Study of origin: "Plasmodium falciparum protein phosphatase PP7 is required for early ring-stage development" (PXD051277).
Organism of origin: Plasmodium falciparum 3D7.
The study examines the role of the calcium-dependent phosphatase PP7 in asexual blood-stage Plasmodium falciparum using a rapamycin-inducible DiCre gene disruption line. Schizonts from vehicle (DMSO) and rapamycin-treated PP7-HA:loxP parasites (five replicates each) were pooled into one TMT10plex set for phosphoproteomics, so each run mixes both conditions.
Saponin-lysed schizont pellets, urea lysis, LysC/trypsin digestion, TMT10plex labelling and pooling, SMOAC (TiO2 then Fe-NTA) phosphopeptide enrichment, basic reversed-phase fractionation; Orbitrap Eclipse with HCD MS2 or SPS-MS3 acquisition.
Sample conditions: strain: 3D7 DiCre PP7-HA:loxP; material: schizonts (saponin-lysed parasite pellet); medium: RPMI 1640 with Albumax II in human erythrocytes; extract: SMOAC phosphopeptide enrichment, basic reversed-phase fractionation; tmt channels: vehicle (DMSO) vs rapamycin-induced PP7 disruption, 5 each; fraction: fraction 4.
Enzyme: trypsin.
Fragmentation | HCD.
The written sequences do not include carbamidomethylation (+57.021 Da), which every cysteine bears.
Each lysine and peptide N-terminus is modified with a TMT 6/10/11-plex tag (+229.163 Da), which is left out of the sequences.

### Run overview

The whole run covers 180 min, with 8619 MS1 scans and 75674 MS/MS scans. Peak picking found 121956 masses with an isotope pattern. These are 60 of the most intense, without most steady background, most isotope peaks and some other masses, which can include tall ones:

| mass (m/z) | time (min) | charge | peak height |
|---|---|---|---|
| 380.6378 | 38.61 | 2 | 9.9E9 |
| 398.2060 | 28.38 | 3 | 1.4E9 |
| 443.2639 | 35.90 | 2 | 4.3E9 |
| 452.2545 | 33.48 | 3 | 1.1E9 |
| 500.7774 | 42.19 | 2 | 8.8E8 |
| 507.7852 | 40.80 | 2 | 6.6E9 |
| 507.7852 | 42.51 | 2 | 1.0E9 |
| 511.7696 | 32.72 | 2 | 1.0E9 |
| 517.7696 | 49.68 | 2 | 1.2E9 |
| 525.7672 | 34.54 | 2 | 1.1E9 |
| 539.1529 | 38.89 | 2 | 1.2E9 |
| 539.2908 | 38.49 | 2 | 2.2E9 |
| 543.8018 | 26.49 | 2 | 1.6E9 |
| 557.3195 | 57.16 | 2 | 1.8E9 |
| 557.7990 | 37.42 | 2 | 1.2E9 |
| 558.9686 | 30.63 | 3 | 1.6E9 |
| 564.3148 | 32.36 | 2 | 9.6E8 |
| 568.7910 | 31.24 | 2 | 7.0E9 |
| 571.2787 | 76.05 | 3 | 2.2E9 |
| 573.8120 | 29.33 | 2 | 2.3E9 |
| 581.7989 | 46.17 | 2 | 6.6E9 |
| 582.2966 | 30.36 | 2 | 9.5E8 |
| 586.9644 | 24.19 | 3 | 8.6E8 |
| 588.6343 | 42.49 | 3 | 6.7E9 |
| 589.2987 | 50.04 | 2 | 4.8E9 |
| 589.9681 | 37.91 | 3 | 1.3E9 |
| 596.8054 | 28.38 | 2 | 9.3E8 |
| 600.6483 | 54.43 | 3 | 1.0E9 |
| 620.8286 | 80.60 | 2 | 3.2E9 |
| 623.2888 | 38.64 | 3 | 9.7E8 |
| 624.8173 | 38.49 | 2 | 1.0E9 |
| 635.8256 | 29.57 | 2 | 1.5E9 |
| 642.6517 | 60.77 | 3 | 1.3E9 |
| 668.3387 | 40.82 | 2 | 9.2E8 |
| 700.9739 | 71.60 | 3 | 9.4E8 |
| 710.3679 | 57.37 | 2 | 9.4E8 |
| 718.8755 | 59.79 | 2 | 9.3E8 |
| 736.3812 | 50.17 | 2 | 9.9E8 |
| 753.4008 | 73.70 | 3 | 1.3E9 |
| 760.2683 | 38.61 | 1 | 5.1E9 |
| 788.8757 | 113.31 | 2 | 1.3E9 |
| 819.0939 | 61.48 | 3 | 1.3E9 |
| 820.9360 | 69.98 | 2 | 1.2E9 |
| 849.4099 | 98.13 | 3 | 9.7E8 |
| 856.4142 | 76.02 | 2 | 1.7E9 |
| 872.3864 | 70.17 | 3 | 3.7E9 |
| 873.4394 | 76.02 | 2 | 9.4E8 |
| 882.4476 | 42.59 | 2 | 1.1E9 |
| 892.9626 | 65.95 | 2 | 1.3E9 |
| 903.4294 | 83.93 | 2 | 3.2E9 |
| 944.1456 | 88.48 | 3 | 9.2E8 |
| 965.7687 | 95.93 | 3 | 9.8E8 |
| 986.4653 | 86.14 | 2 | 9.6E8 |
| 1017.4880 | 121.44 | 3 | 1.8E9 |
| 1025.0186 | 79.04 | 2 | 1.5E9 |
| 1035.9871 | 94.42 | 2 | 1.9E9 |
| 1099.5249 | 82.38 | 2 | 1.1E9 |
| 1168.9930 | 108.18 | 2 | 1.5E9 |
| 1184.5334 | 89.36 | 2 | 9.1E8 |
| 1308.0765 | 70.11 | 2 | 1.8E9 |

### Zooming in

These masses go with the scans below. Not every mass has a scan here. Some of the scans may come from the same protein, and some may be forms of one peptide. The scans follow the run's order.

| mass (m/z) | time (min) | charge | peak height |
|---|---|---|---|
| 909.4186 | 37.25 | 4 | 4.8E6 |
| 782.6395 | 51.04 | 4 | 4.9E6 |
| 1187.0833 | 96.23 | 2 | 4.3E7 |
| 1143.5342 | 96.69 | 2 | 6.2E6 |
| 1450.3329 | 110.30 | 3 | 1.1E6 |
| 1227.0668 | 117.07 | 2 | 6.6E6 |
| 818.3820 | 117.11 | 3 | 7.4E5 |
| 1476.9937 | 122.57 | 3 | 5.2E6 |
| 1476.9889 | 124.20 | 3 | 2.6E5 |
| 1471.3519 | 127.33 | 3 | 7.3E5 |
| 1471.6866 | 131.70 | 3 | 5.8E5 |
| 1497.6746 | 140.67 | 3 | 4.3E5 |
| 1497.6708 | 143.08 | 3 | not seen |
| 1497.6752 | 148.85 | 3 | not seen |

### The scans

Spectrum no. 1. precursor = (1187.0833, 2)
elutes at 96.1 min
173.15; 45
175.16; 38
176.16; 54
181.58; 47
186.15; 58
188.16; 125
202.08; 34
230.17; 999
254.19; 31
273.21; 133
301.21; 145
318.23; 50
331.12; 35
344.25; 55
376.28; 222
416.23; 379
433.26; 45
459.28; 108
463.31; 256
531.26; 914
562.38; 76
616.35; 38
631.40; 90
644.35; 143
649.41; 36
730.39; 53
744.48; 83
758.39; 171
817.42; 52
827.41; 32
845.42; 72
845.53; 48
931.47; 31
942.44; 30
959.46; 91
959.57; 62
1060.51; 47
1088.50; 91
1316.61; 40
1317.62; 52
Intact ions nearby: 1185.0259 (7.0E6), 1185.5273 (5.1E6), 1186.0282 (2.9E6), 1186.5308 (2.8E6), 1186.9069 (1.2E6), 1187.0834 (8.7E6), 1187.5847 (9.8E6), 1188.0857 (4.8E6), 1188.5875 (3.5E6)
Peptide matches:
1. ADDLNSNELDNTLS[Phospho]VSK, probability 0.80
2. ADDLNSNELDNT[Phospho]LSVSK, probability 0.20
Too few site-determining ions to place the modification firmly.
Fragment matches under the best match: 230.17: tag ion | 531.26: b3 | 416.23: b2 | 463.31: y2 | 376.28: y1 | 758.39: b5 | 301.21: b1 | 644.35: b4 | 273.21: a1 | 959.46: b7 | 1088.50: b8 | 631.40: y4-H3PO4 | 744.48: y5-H3PO4 | 562.38: y3 | 845.42: b6 | 959.57: y7-H3PO4 | 730.39: a5 | 1317.62: b10 M+1 | 817.42: a6 | 845.53: y6-H3PO4 | 1060.51: a8 | 1316.61: b10 | 616.35: a4 | 331.12: internal-SNE | 202.08: internal-NS | 827.41: b6-H2O | 931.47: a7 | 942.44: b7-NH3

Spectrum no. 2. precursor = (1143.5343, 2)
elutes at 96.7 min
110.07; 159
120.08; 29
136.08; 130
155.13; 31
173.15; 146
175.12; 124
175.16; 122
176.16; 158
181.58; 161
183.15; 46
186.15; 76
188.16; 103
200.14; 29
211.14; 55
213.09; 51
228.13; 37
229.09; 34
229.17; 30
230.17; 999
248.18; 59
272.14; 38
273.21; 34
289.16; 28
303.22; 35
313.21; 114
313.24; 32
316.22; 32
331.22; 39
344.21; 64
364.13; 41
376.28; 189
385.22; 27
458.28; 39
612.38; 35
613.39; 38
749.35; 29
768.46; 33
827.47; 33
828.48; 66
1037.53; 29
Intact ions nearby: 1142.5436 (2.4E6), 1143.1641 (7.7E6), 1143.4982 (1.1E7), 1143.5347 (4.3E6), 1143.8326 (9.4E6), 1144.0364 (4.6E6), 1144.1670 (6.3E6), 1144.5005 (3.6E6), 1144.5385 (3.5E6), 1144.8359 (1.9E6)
Peptide matches:
1. TFDDNNNLT[Phospho]DNTPLINR, probability 0.75
2. T[Phospho]FDDNNNLTDNTPLINR, probability 0.10
3. TFDDNNNLTDNT[Phospho]PLINR, probability 0.05
Too few site-determining ions to place the modification firmly.
Fragment matches under the best match: 230.17: tag ion | 175.12: y1 | 331.22: b1 | 272.14: y2-NH3 | 612.38: y5 | 303.22: a1 | 827.47: y7 | 120.08: immonium F | 289.16: y2 | 385.22: y3-NH3

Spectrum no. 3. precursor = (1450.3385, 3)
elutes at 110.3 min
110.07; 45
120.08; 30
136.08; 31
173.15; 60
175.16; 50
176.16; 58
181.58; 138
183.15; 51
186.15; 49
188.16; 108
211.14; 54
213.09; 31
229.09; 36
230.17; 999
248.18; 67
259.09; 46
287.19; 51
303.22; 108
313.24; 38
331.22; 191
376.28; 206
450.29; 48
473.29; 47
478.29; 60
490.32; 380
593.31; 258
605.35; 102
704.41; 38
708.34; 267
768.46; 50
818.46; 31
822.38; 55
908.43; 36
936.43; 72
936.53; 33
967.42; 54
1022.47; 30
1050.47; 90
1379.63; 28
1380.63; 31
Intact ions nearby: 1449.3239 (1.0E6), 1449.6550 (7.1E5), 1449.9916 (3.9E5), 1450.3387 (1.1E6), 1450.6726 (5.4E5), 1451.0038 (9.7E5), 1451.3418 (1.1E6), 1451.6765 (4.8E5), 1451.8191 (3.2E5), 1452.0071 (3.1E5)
Peptide matches:
1. TFDDNNNLTDNT[Phospho]PLINRLNDENNEFSSNNVDNK, probability 0.40
2. TFDDNNNLTDNTPLINRLNDENNEFS[Phospho]SNNVDNK, probability 0.25
3. TFDDNNNLTDNTPLINRLNDENNEFSS[Phospho]NNVDNK, probability 0.25
Too few site-determining ions to place the modification firmly.
Fragment matches under the best match: 230.17: tag ion | 490.32: y2 | 708.34: b4 | 593.31: b3 | 376.28: y1 | 331.22: b1 | 303.22: a1 | 605.35: y3 | 1050.47: b7 | 936.43: b6 | 478.29: b2 | 822.38: b5 | 211.14: internal-PL | 183.15: internal-PL-CO | 450.29: a2 | 473.29: y2-NH3 | 704.41: y4 | 229.09: internal-NN | 908.43: a6 | 818.46: y5 | 1380.63: b10 M+1 | 120.08: immonium F | 1022.47: a7 | 1379.63: b10

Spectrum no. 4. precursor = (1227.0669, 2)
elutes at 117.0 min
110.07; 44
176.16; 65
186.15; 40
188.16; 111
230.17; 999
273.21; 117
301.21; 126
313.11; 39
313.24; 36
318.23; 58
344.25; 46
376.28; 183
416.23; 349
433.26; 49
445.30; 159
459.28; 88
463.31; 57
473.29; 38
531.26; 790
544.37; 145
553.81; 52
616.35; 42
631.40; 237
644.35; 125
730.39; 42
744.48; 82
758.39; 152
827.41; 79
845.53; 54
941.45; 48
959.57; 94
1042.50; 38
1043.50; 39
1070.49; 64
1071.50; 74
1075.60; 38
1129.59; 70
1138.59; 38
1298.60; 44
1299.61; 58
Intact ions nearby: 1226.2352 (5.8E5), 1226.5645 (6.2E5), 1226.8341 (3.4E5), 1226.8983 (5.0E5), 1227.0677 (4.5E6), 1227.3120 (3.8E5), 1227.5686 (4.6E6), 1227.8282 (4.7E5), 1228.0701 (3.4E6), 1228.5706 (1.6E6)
Peptide matches:
1. ADDLNS[Phospho]NELDNTLSVS[Phospho]K, probability 0.90
2. ADDLNS[Phospho]NELDNTLS[Phospho]VSK, probability 0.05
Too few site-determining ions to place the modification firmly.
Fragment matches under the best match: 230.17: tag ion | 531.26: b3 | 416.23: b2 | 631.40: y4-H3PO4 | 376.28: y1 | 445.30: y2-H3PO4 | 758.39: b5 | 544.37: y3-H3PO4 | 301.21: b1 | 644.35: b4 | 273.21: a1 | 959.57: y7-H3PO4 | 744.48: y5-H3PO4 | 827.41: b6-H3PO4 | 1071.50: b8-H3PO4 M+1 | 1070.49: b8-H3PO4 | 1299.61: b10-H3PO4 M+1 | 845.53: y6-H3PO4 | 941.45: b7-H3PO4 | 1298.60: b10-H3PO4 | 616.35: a4 | 730.39: a5

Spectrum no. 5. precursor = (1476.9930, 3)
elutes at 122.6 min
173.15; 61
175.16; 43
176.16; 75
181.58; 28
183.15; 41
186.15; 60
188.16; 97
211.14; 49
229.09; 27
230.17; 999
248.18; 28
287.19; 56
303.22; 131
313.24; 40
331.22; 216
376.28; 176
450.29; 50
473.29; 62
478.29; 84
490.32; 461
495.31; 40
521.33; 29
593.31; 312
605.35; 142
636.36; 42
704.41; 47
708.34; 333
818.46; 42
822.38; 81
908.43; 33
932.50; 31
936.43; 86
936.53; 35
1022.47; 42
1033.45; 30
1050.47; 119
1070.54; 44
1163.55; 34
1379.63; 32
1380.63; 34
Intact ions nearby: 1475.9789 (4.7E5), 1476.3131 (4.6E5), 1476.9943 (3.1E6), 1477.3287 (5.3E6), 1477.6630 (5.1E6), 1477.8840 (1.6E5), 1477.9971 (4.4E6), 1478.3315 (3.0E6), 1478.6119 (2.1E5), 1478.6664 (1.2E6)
Peptide matches:
1. TFDDNNNLTDNT[Phospho]PLINRLNDENNEFS[Phospho]SNNVDNK, probability 0.35
2. TFDDNNNLTDNT[Phospho]PLINRLNDENNEFSS[Phospho]NNVDNK, probability 0.30
3. TFDDNNNLTDNTPLINRLNDENNEFS[Phospho]S[Phospho]NNVDNK, probability 0.15
Too few site-determining ions to place the modification firmly.
Fragment matches under the best match: 230.17: tag ion | 490.32: y2 | 708.34: b4 | 593.31: b3 | 331.22: b1 | 376.28: y1 | 605.35: y3 | 303.22: a1 | 1050.47: b7 | 936.43: b6 | 478.29: b2 | 822.38: b5 | 473.29: y2-NH3 | 450.29: a2 | 211.14: internal-PL | 704.41: y4 | 818.46: y5 | 1022.47: a7 | 183.15: internal-PL-CO | 1380.63: b10 M+1 | 1163.55: b8 | 908.43: a6 | 1379.63: b10 | 932.50: y6 | 1033.45: b7-NH3 | 229.09: internal-NN

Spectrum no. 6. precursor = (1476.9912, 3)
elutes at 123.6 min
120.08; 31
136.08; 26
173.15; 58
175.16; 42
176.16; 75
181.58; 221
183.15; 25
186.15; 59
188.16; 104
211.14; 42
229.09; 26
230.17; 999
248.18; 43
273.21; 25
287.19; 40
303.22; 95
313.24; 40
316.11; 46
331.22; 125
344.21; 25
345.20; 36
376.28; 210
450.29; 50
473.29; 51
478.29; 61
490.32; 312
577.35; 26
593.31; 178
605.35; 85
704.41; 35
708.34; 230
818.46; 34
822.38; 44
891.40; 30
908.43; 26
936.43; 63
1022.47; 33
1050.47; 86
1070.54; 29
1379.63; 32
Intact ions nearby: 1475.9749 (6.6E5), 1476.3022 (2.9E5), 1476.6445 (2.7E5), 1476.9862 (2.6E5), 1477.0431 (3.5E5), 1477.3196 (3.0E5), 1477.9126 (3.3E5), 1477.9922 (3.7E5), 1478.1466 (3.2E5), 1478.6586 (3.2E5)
Peptide matches:
1. TFDDNNNLTDNT[Phospho]PLINRLNDENNEFS[Phospho]SNNVDNK, probability 0.35
2. TFDDNNNLTDNT[Phospho]PLINRLNDENNEFSS[Phospho]NNVDNK, probability 0.35
3. TFDDNNNLTDNTPLINRLNDENNEFS[Phospho]S[Phospho]NNVDNK, probability 0.15
Too few site-determining ions to place the modification firmly.
Fragment matches under the best match: 230.17: tag ion | 490.32: y2 | 708.34: b4 | 376.28: y1 | 593.31: b3 | 331.22: b1 | 303.22: a1 | 1050.47: b7 | 605.35: y3 | 936.43: b6 | 478.29: b2 | 473.29: y2-NH3 | 450.29: a2 | 822.38: b5 | 211.14: internal-PL | 704.41: y4 | 818.46: y5 | 1022.47: a7 | 1379.63: b10 | 120.08: immonium F | 908.43: a6 | 229.09: internal-NN | 183.15: internal-PL-CO

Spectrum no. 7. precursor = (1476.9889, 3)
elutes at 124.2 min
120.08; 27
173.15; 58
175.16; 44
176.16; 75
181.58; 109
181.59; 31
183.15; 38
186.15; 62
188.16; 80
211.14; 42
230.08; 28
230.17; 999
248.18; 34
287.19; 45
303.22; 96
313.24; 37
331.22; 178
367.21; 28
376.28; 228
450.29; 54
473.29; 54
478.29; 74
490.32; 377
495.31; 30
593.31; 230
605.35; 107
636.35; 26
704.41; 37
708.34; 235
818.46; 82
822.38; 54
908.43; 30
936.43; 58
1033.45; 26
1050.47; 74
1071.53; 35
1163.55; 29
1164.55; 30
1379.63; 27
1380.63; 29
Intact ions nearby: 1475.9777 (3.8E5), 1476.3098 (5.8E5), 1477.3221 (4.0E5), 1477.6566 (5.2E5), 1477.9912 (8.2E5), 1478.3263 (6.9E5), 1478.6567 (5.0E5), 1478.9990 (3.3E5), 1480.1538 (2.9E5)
Peptide matches:
1. TFDDNNNLTDNT[Phospho]PLINRLNDENNEFS[Phospho]SNNVDNK, probability 0.35
2. TFDDNNNLTDNT[Phospho]PLINRLNDENNEFSS[Phospho]NNVDNK, probability 0.30
3. TFDDNNNLTDNTPLINRLNDENNEFS[Phospho]S[Phospho]NNVDNK, probability 0.15
Too few site-determining ions to place the modification firmly.
Fragment matches under the best match: 230.17: tag ion | 490.32: y2 | 708.34: b4 | 593.31: b3 | 376.28: y1 | 331.22: b1 | 605.35: y3 | 303.22: a1 | 818.46: y5 | 1050.47: b7 | 478.29: b2 | 936.43: b6 | 450.29: a2 | 473.29: y2-NH3 | 822.38: b5 | 211.14: internal-PL | 183.15: internal-PL-CO | 704.41: y4 | 1164.55: b8 M+1 | 908.43: a6 | 1380.63: b10 M+1 | 1163.55: b8 | 230.08: internal-DN | 120.08: immonium F | 1379.63: b10 | 1033.45: b7-NH3

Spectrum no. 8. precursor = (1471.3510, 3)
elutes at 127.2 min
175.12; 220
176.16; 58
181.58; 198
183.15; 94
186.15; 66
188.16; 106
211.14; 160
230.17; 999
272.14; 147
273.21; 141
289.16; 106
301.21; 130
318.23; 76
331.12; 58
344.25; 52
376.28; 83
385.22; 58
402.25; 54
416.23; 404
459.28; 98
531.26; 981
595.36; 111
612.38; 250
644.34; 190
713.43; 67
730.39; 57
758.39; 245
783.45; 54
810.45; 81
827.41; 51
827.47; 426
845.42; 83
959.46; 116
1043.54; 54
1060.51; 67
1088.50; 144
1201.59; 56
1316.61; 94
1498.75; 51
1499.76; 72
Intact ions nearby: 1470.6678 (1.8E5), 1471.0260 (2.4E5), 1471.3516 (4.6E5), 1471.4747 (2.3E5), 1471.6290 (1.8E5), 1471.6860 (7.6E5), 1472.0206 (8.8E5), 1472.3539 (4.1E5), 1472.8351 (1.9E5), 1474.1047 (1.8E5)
Peptide matches:
1. ADDLNSNELDNTLS[Phospho]VS[Phospho]KTFDDNNNLTDNTPLINR as its M+1 isotope, probability 0.20
2. ADDLNSNELDNT[Phospho]LSVS[Phospho]KTFDDNNNLTDNTPLINR as its M+1 isotope, probability 0.15
3. ADDLNSNELDNT[Phospho]LS[Phospho]VSKTFDDNNNLTDNTPLINR as its M+1 isotope, probability 0.15
4. ADDLNSNELDNTLS[Phospho]VSKT[Phospho]FDDNNNLTDNTPLINR as its M+1 isotope, probability 0.15
Too few site-determining ions to place the modification firmly.
Fragment matches under the best match: 230.17: tag ion | 531.26: b3 | 827.47: y7 | 416.23: b2 | 612.38: y5 | 758.39: b5 | 175.12: y1 | 644.34: b4 | 211.14: internal-PL | 272.14: y2-NH3 | 1088.50: b8 | 273.21: a1 | 301.21: b1 | 959.46: b7 | 595.36: y5-NH3 | 289.16: y2 | 1316.61: b10 | 183.15: internal-PL-CO | 845.42: b6 | 810.45: y7-NH3 | 1499.76: y13 M+1 | 1060.51: a8 | 713.43: y6 | 331.12: internal-SNE | 385.22: y3-NH3 | 730.39: a5 | 1201.59: b9 | 1043.54: y9 | 402.25: y3 | 1498.75: y13 | 827.41: b6-H2O

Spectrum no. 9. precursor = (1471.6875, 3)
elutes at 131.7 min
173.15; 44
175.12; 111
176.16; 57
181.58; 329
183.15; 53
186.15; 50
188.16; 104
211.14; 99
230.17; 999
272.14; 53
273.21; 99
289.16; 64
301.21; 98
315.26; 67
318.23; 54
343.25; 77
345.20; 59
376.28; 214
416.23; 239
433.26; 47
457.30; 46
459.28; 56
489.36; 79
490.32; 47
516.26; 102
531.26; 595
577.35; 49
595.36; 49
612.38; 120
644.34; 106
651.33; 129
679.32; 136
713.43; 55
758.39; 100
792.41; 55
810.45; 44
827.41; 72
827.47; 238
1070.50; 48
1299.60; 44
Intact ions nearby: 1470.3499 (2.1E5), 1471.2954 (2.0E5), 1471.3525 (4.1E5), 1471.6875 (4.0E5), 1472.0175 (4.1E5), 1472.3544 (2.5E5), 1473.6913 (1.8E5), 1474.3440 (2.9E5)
Peptide matches:
1. ADDLNS[Phospho]NELDNTLSVS[Phospho]KTFDDNNNLTDNTPLINR as its M+2 isotope, probability 0.20
2. ADDLNS[Phospho]NELDNTLS[Phospho]VSKTFDDNNNLTDNTPLINR as its M+2 isotope, probability 0.20
3. ADDLNS[Phospho]NELDNTLSVSKTFDDNNNLT[Phospho]DNTPLINR as its M+2 isotope, probability 0.20
4. ADDLNS[Phospho]NELDNTLSVSKT[Phospho]FDDNNNLTDNTPLINR as its M+2 isotope, probability 0.15
Too few site-determining ions to place the modification firmly.
Fragment matches under the best match: 230.17: tag ion | 531.26: b3 | 416.23: b2 | 827.47: y7 | 612.38: y5 | 175.12: y1 | 644.34: b4 | 758.39: b5 | 273.21: a1 | 211.14: internal-PL | 301.21: b1 | 827.41: b6-H3PO4 | 289.16: y2 | 713.43: y6 | 183.15: internal-PL-CO | 272.14: y2-NH3 | 595.36: y5-NH3 | 1070.50: b8-H3PO4 | 810.45: y7-NH3

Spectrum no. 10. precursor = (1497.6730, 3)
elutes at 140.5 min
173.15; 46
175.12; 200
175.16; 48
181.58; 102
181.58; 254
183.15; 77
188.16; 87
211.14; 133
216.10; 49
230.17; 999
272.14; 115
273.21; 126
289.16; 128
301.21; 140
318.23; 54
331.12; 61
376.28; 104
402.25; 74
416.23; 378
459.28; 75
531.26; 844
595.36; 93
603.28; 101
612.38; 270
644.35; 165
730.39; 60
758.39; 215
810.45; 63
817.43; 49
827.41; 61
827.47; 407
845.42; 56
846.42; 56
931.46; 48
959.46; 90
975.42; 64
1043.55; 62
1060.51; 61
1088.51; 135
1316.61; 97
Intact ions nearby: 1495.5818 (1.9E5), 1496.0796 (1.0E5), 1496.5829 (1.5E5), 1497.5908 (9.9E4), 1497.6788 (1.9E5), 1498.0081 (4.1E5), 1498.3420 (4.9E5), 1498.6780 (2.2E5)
Peptide matches:
1. ADDLNSNELDNT[Phospho]LS[Phospho]VS[Phospho]KTFDDNNNLTDNTPLINR, probability 0.25
2. ADDLNSNELDNTLS[Phospho]VS[Phospho]KT[Phospho]FDDNNNLTDNTPLINR, probability 0.20
3. ADDLNSNELDNT[Phospho]LSVS[Phospho]KT[Phospho]FDDNNNLTDNTPLINR, probability 0.15
4. ADDLNSNELDNT[Phospho]LS[Phospho]VSKT[Phospho]FDDNNNLTDNTPLINR, probability 0.15
Too few site-determining ions to place the modification firmly.
Fragment matches under the best match: 230.17: tag ion | 531.26: b3 | 827.47: y7 | 416.23: b2 | 612.38: y5 | 758.39: b5 | 175.12: y1 | 644.35: b4 | 301.21: b1 | 1088.51: b8 | 211.14: internal-PL | 289.16: y2 | 273.21: a1 | 272.14: y2-NH3 | 1316.61: b10 | 595.36: y5-NH3 | 959.46: b7 | 183.15: internal-PL-CO | 402.25: y3 | 810.45: y7-NH3 | 1043.55: y9 | 1060.51: a8 | 331.12: internal-SNE | 827.41: b6-H2O | 730.39: a5 | 845.42: b6 | 846.42: b6 M+1 | 216.10: internal-NT | 817.43: a6 | 931.46: a7

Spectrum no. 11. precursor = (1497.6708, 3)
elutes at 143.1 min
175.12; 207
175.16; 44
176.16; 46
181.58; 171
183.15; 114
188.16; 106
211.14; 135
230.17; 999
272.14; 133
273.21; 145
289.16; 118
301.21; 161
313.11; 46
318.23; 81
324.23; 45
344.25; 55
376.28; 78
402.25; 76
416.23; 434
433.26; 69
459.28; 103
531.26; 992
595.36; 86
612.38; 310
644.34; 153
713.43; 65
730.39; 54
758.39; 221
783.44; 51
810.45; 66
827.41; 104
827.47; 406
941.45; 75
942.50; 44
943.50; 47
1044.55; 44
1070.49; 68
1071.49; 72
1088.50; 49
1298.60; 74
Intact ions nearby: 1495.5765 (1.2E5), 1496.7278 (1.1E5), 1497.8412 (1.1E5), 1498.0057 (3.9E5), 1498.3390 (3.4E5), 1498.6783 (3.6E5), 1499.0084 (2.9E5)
Peptide matches:
1. ADDLNS[Phospho]NELDNTLS[Phospho]VS[Phospho]KTFDDNNNLTDNTPLINR, probability 0.10
2. ADDLNS[Phospho]NELDNT[Phospho]LSVS[Phospho]KTFDDNNNLTDNTPLINR, probability 0.10
3. ADDLNS[Phospho]NELDNT[Phospho]LS[Phospho]VSKTFDDNNNLTDNTPLINR, probability 0.10
4. ADDLNS[Phospho]NELDNTLS[Phospho]VSKTFDDNNNLT[Phospho]DNTPLINR, probability 0.10
Too few site-determining ions to place the modification firmly.
Fragment matches under the best match: 230.17: tag ion | 531.26: b3 | 416.23: b2 | 827.47: y7 | 612.38: y5 | 758.39: b5 | 175.12: y1 | 301.21: b1 | 644.34: b4 | 273.21: a1 | 211.14: internal-PL | 272.14: y2-NH3 | 289.16: y2 | 183.15: internal-PL-CO | 827.41: b6-H3PO4 | 595.36: y5-NH3 | 402.25: y3 | 941.45: b7-H3PO4 | 1298.60: b10-H3PO4 | 1071.49: b8-H3PO4 M+1 | 1070.49: b8-H3PO4 | 810.45: y7-NH3 | 713.43: y6 | 730.39: a5 | 943.50: y8 M+1 | 324.23: internal-PLI | 942.50: y8

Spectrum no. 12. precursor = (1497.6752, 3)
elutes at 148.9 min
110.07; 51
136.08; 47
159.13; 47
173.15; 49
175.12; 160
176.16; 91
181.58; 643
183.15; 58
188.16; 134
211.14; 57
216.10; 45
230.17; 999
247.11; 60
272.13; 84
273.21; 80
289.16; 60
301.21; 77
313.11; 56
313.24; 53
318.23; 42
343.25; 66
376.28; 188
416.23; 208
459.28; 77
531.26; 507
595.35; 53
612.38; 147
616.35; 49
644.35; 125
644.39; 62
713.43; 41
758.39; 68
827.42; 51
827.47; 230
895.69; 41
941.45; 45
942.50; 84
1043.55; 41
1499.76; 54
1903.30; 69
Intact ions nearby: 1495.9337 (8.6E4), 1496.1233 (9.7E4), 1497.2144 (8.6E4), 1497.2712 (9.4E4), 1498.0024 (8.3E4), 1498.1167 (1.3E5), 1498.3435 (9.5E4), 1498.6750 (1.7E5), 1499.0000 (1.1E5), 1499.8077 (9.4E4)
Peptide matches:
1. ADDLNS[Phospho]NELDNTLS[Phospho]VS[Phospho]KTFDDNNNLTDNTPLINR, probability 0.20
2. ADDLNS[Phospho]NELDNTLS[Phospho]VSKT[Phospho]FDDNNNLTDNTPLINR, probability 0.15
3. ADDLNS[Phospho]NELDNTLSVS[Phospho]KT[Phospho]FDDNNNLTDNTPLINR, probability 0.10
4. ADDLNS[Phospho]NELDNT[Phospho]LSVS[Phospho]KTFDDNNNLTDNTPLINR, probability 0.10
Too few site-determining ions to place the modification firmly.
Fragment matches under the best match: 230.17: tag ion | 531.26: b3 | 827.47: y7 | 416.23: b2 | 175.12: y1 | 612.38: y5 | 644.35: b4 | 942.50: y8 | 272.13: y2-NH3 | 273.21: a1 | 301.21: b1 | 758.39: b5 | 289.16: y2 | 183.15: internal-PL-CO | 211.14: internal-PL | 595.35: y5-NH3 | 827.42: b6-H3PO4 | 616.35: a4 | 941.45: b7-H3PO4 | 216.10: internal-NT | 1043.55: y9 | 713.43: y6

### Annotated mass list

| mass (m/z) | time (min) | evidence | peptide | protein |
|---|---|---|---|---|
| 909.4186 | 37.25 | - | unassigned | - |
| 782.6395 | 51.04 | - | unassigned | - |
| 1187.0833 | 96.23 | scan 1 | ADDLNSNELDNTLS[Phospho]VSK (site uncertain) | DNA topoisomerase 2 (Q8ILC8) |
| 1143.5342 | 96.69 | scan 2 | TFDDNNNLT[Phospho]DNTPLINR (site uncertain) | DNA topoisomerase 2 (Q8ILC8) |
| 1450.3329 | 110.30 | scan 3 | TFDDNNNLTDNT[Phospho]PLINRLNDENNEFSSNNVDNK (site uncertain) | DNA topoisomerase 2 (Q8ILC8) |
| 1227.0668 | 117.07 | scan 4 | ADDLNS[Phospho]NELDNTLSVS[Phospho]K (site uncertain) | DNA topoisomerase 2 (Q8ILC8) |
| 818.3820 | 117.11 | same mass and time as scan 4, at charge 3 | ADDLNS[Phospho]NELDNTLSVS[Phospho]K (site uncertain) | DNA topoisomerase 2 (Q8ILC8) |
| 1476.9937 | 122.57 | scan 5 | TFDDNNNLTDNT[Phospho]PLINRLNDENNEFS[Phospho]SNNVDNK (site uncertain) | DNA topoisomerase 2 (Q8ILC8) |
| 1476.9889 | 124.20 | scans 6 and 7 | TFDDNNNLTDNT[Phospho]PLINRLNDENNEFS[Phospho]SNNVDNK (site uncertain) | DNA topoisomerase 2 (Q8ILC8) |
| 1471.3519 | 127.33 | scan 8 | ADDLNSNELDNTLS[Phospho]VS[Phospho]KTFDDNNNLTDNTPLINR as its M+1 isotope (only a guess) | DNA topoisomerase 2 (Q8ILC8), if the peptide is right |
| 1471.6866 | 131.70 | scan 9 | ADDLNS[Phospho]NELDNTLSVS[Phospho]KTFDDNNNLTDNTPLINR as its M+2 isotope (only a guess) | DNA topoisomerase 2 (Q8ILC8), if the peptide is right |
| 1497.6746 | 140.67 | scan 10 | ADDLNSNELDNT[Phospho]LS[Phospho]VS[Phospho]KTFDDNNNLTDNTPLINR (only a guess) | DNA topoisomerase 2 (Q8ILC8), if the peptide is right |
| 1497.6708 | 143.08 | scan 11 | ADDLNS[Phospho]NELDNTLS[Phospho]VS[Phospho]KTFDDNNNLTDNTPLINR (only a guess) | DNA topoisomerase 2 (Q8ILC8), if the peptide is right |
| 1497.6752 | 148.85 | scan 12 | ADDLNS[Phospho]NELDNTLS[Phospho]VS[Phospho]KTFDDNNNLTDNTPLINR (only a guess) | DNA topoisomerase 2 (Q8ILC8), if the peptide is right |

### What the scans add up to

- Scans 1, 2, 3, 4, 5, 6 and 7: 3 peptides of DNA topoisomerase 2 (PF3D7_1433500, Q8ILC8). These scans cover residues 1283-1332 of its 1472 residues. Scans 8, 9, 10, 11 and 12 may belong here too.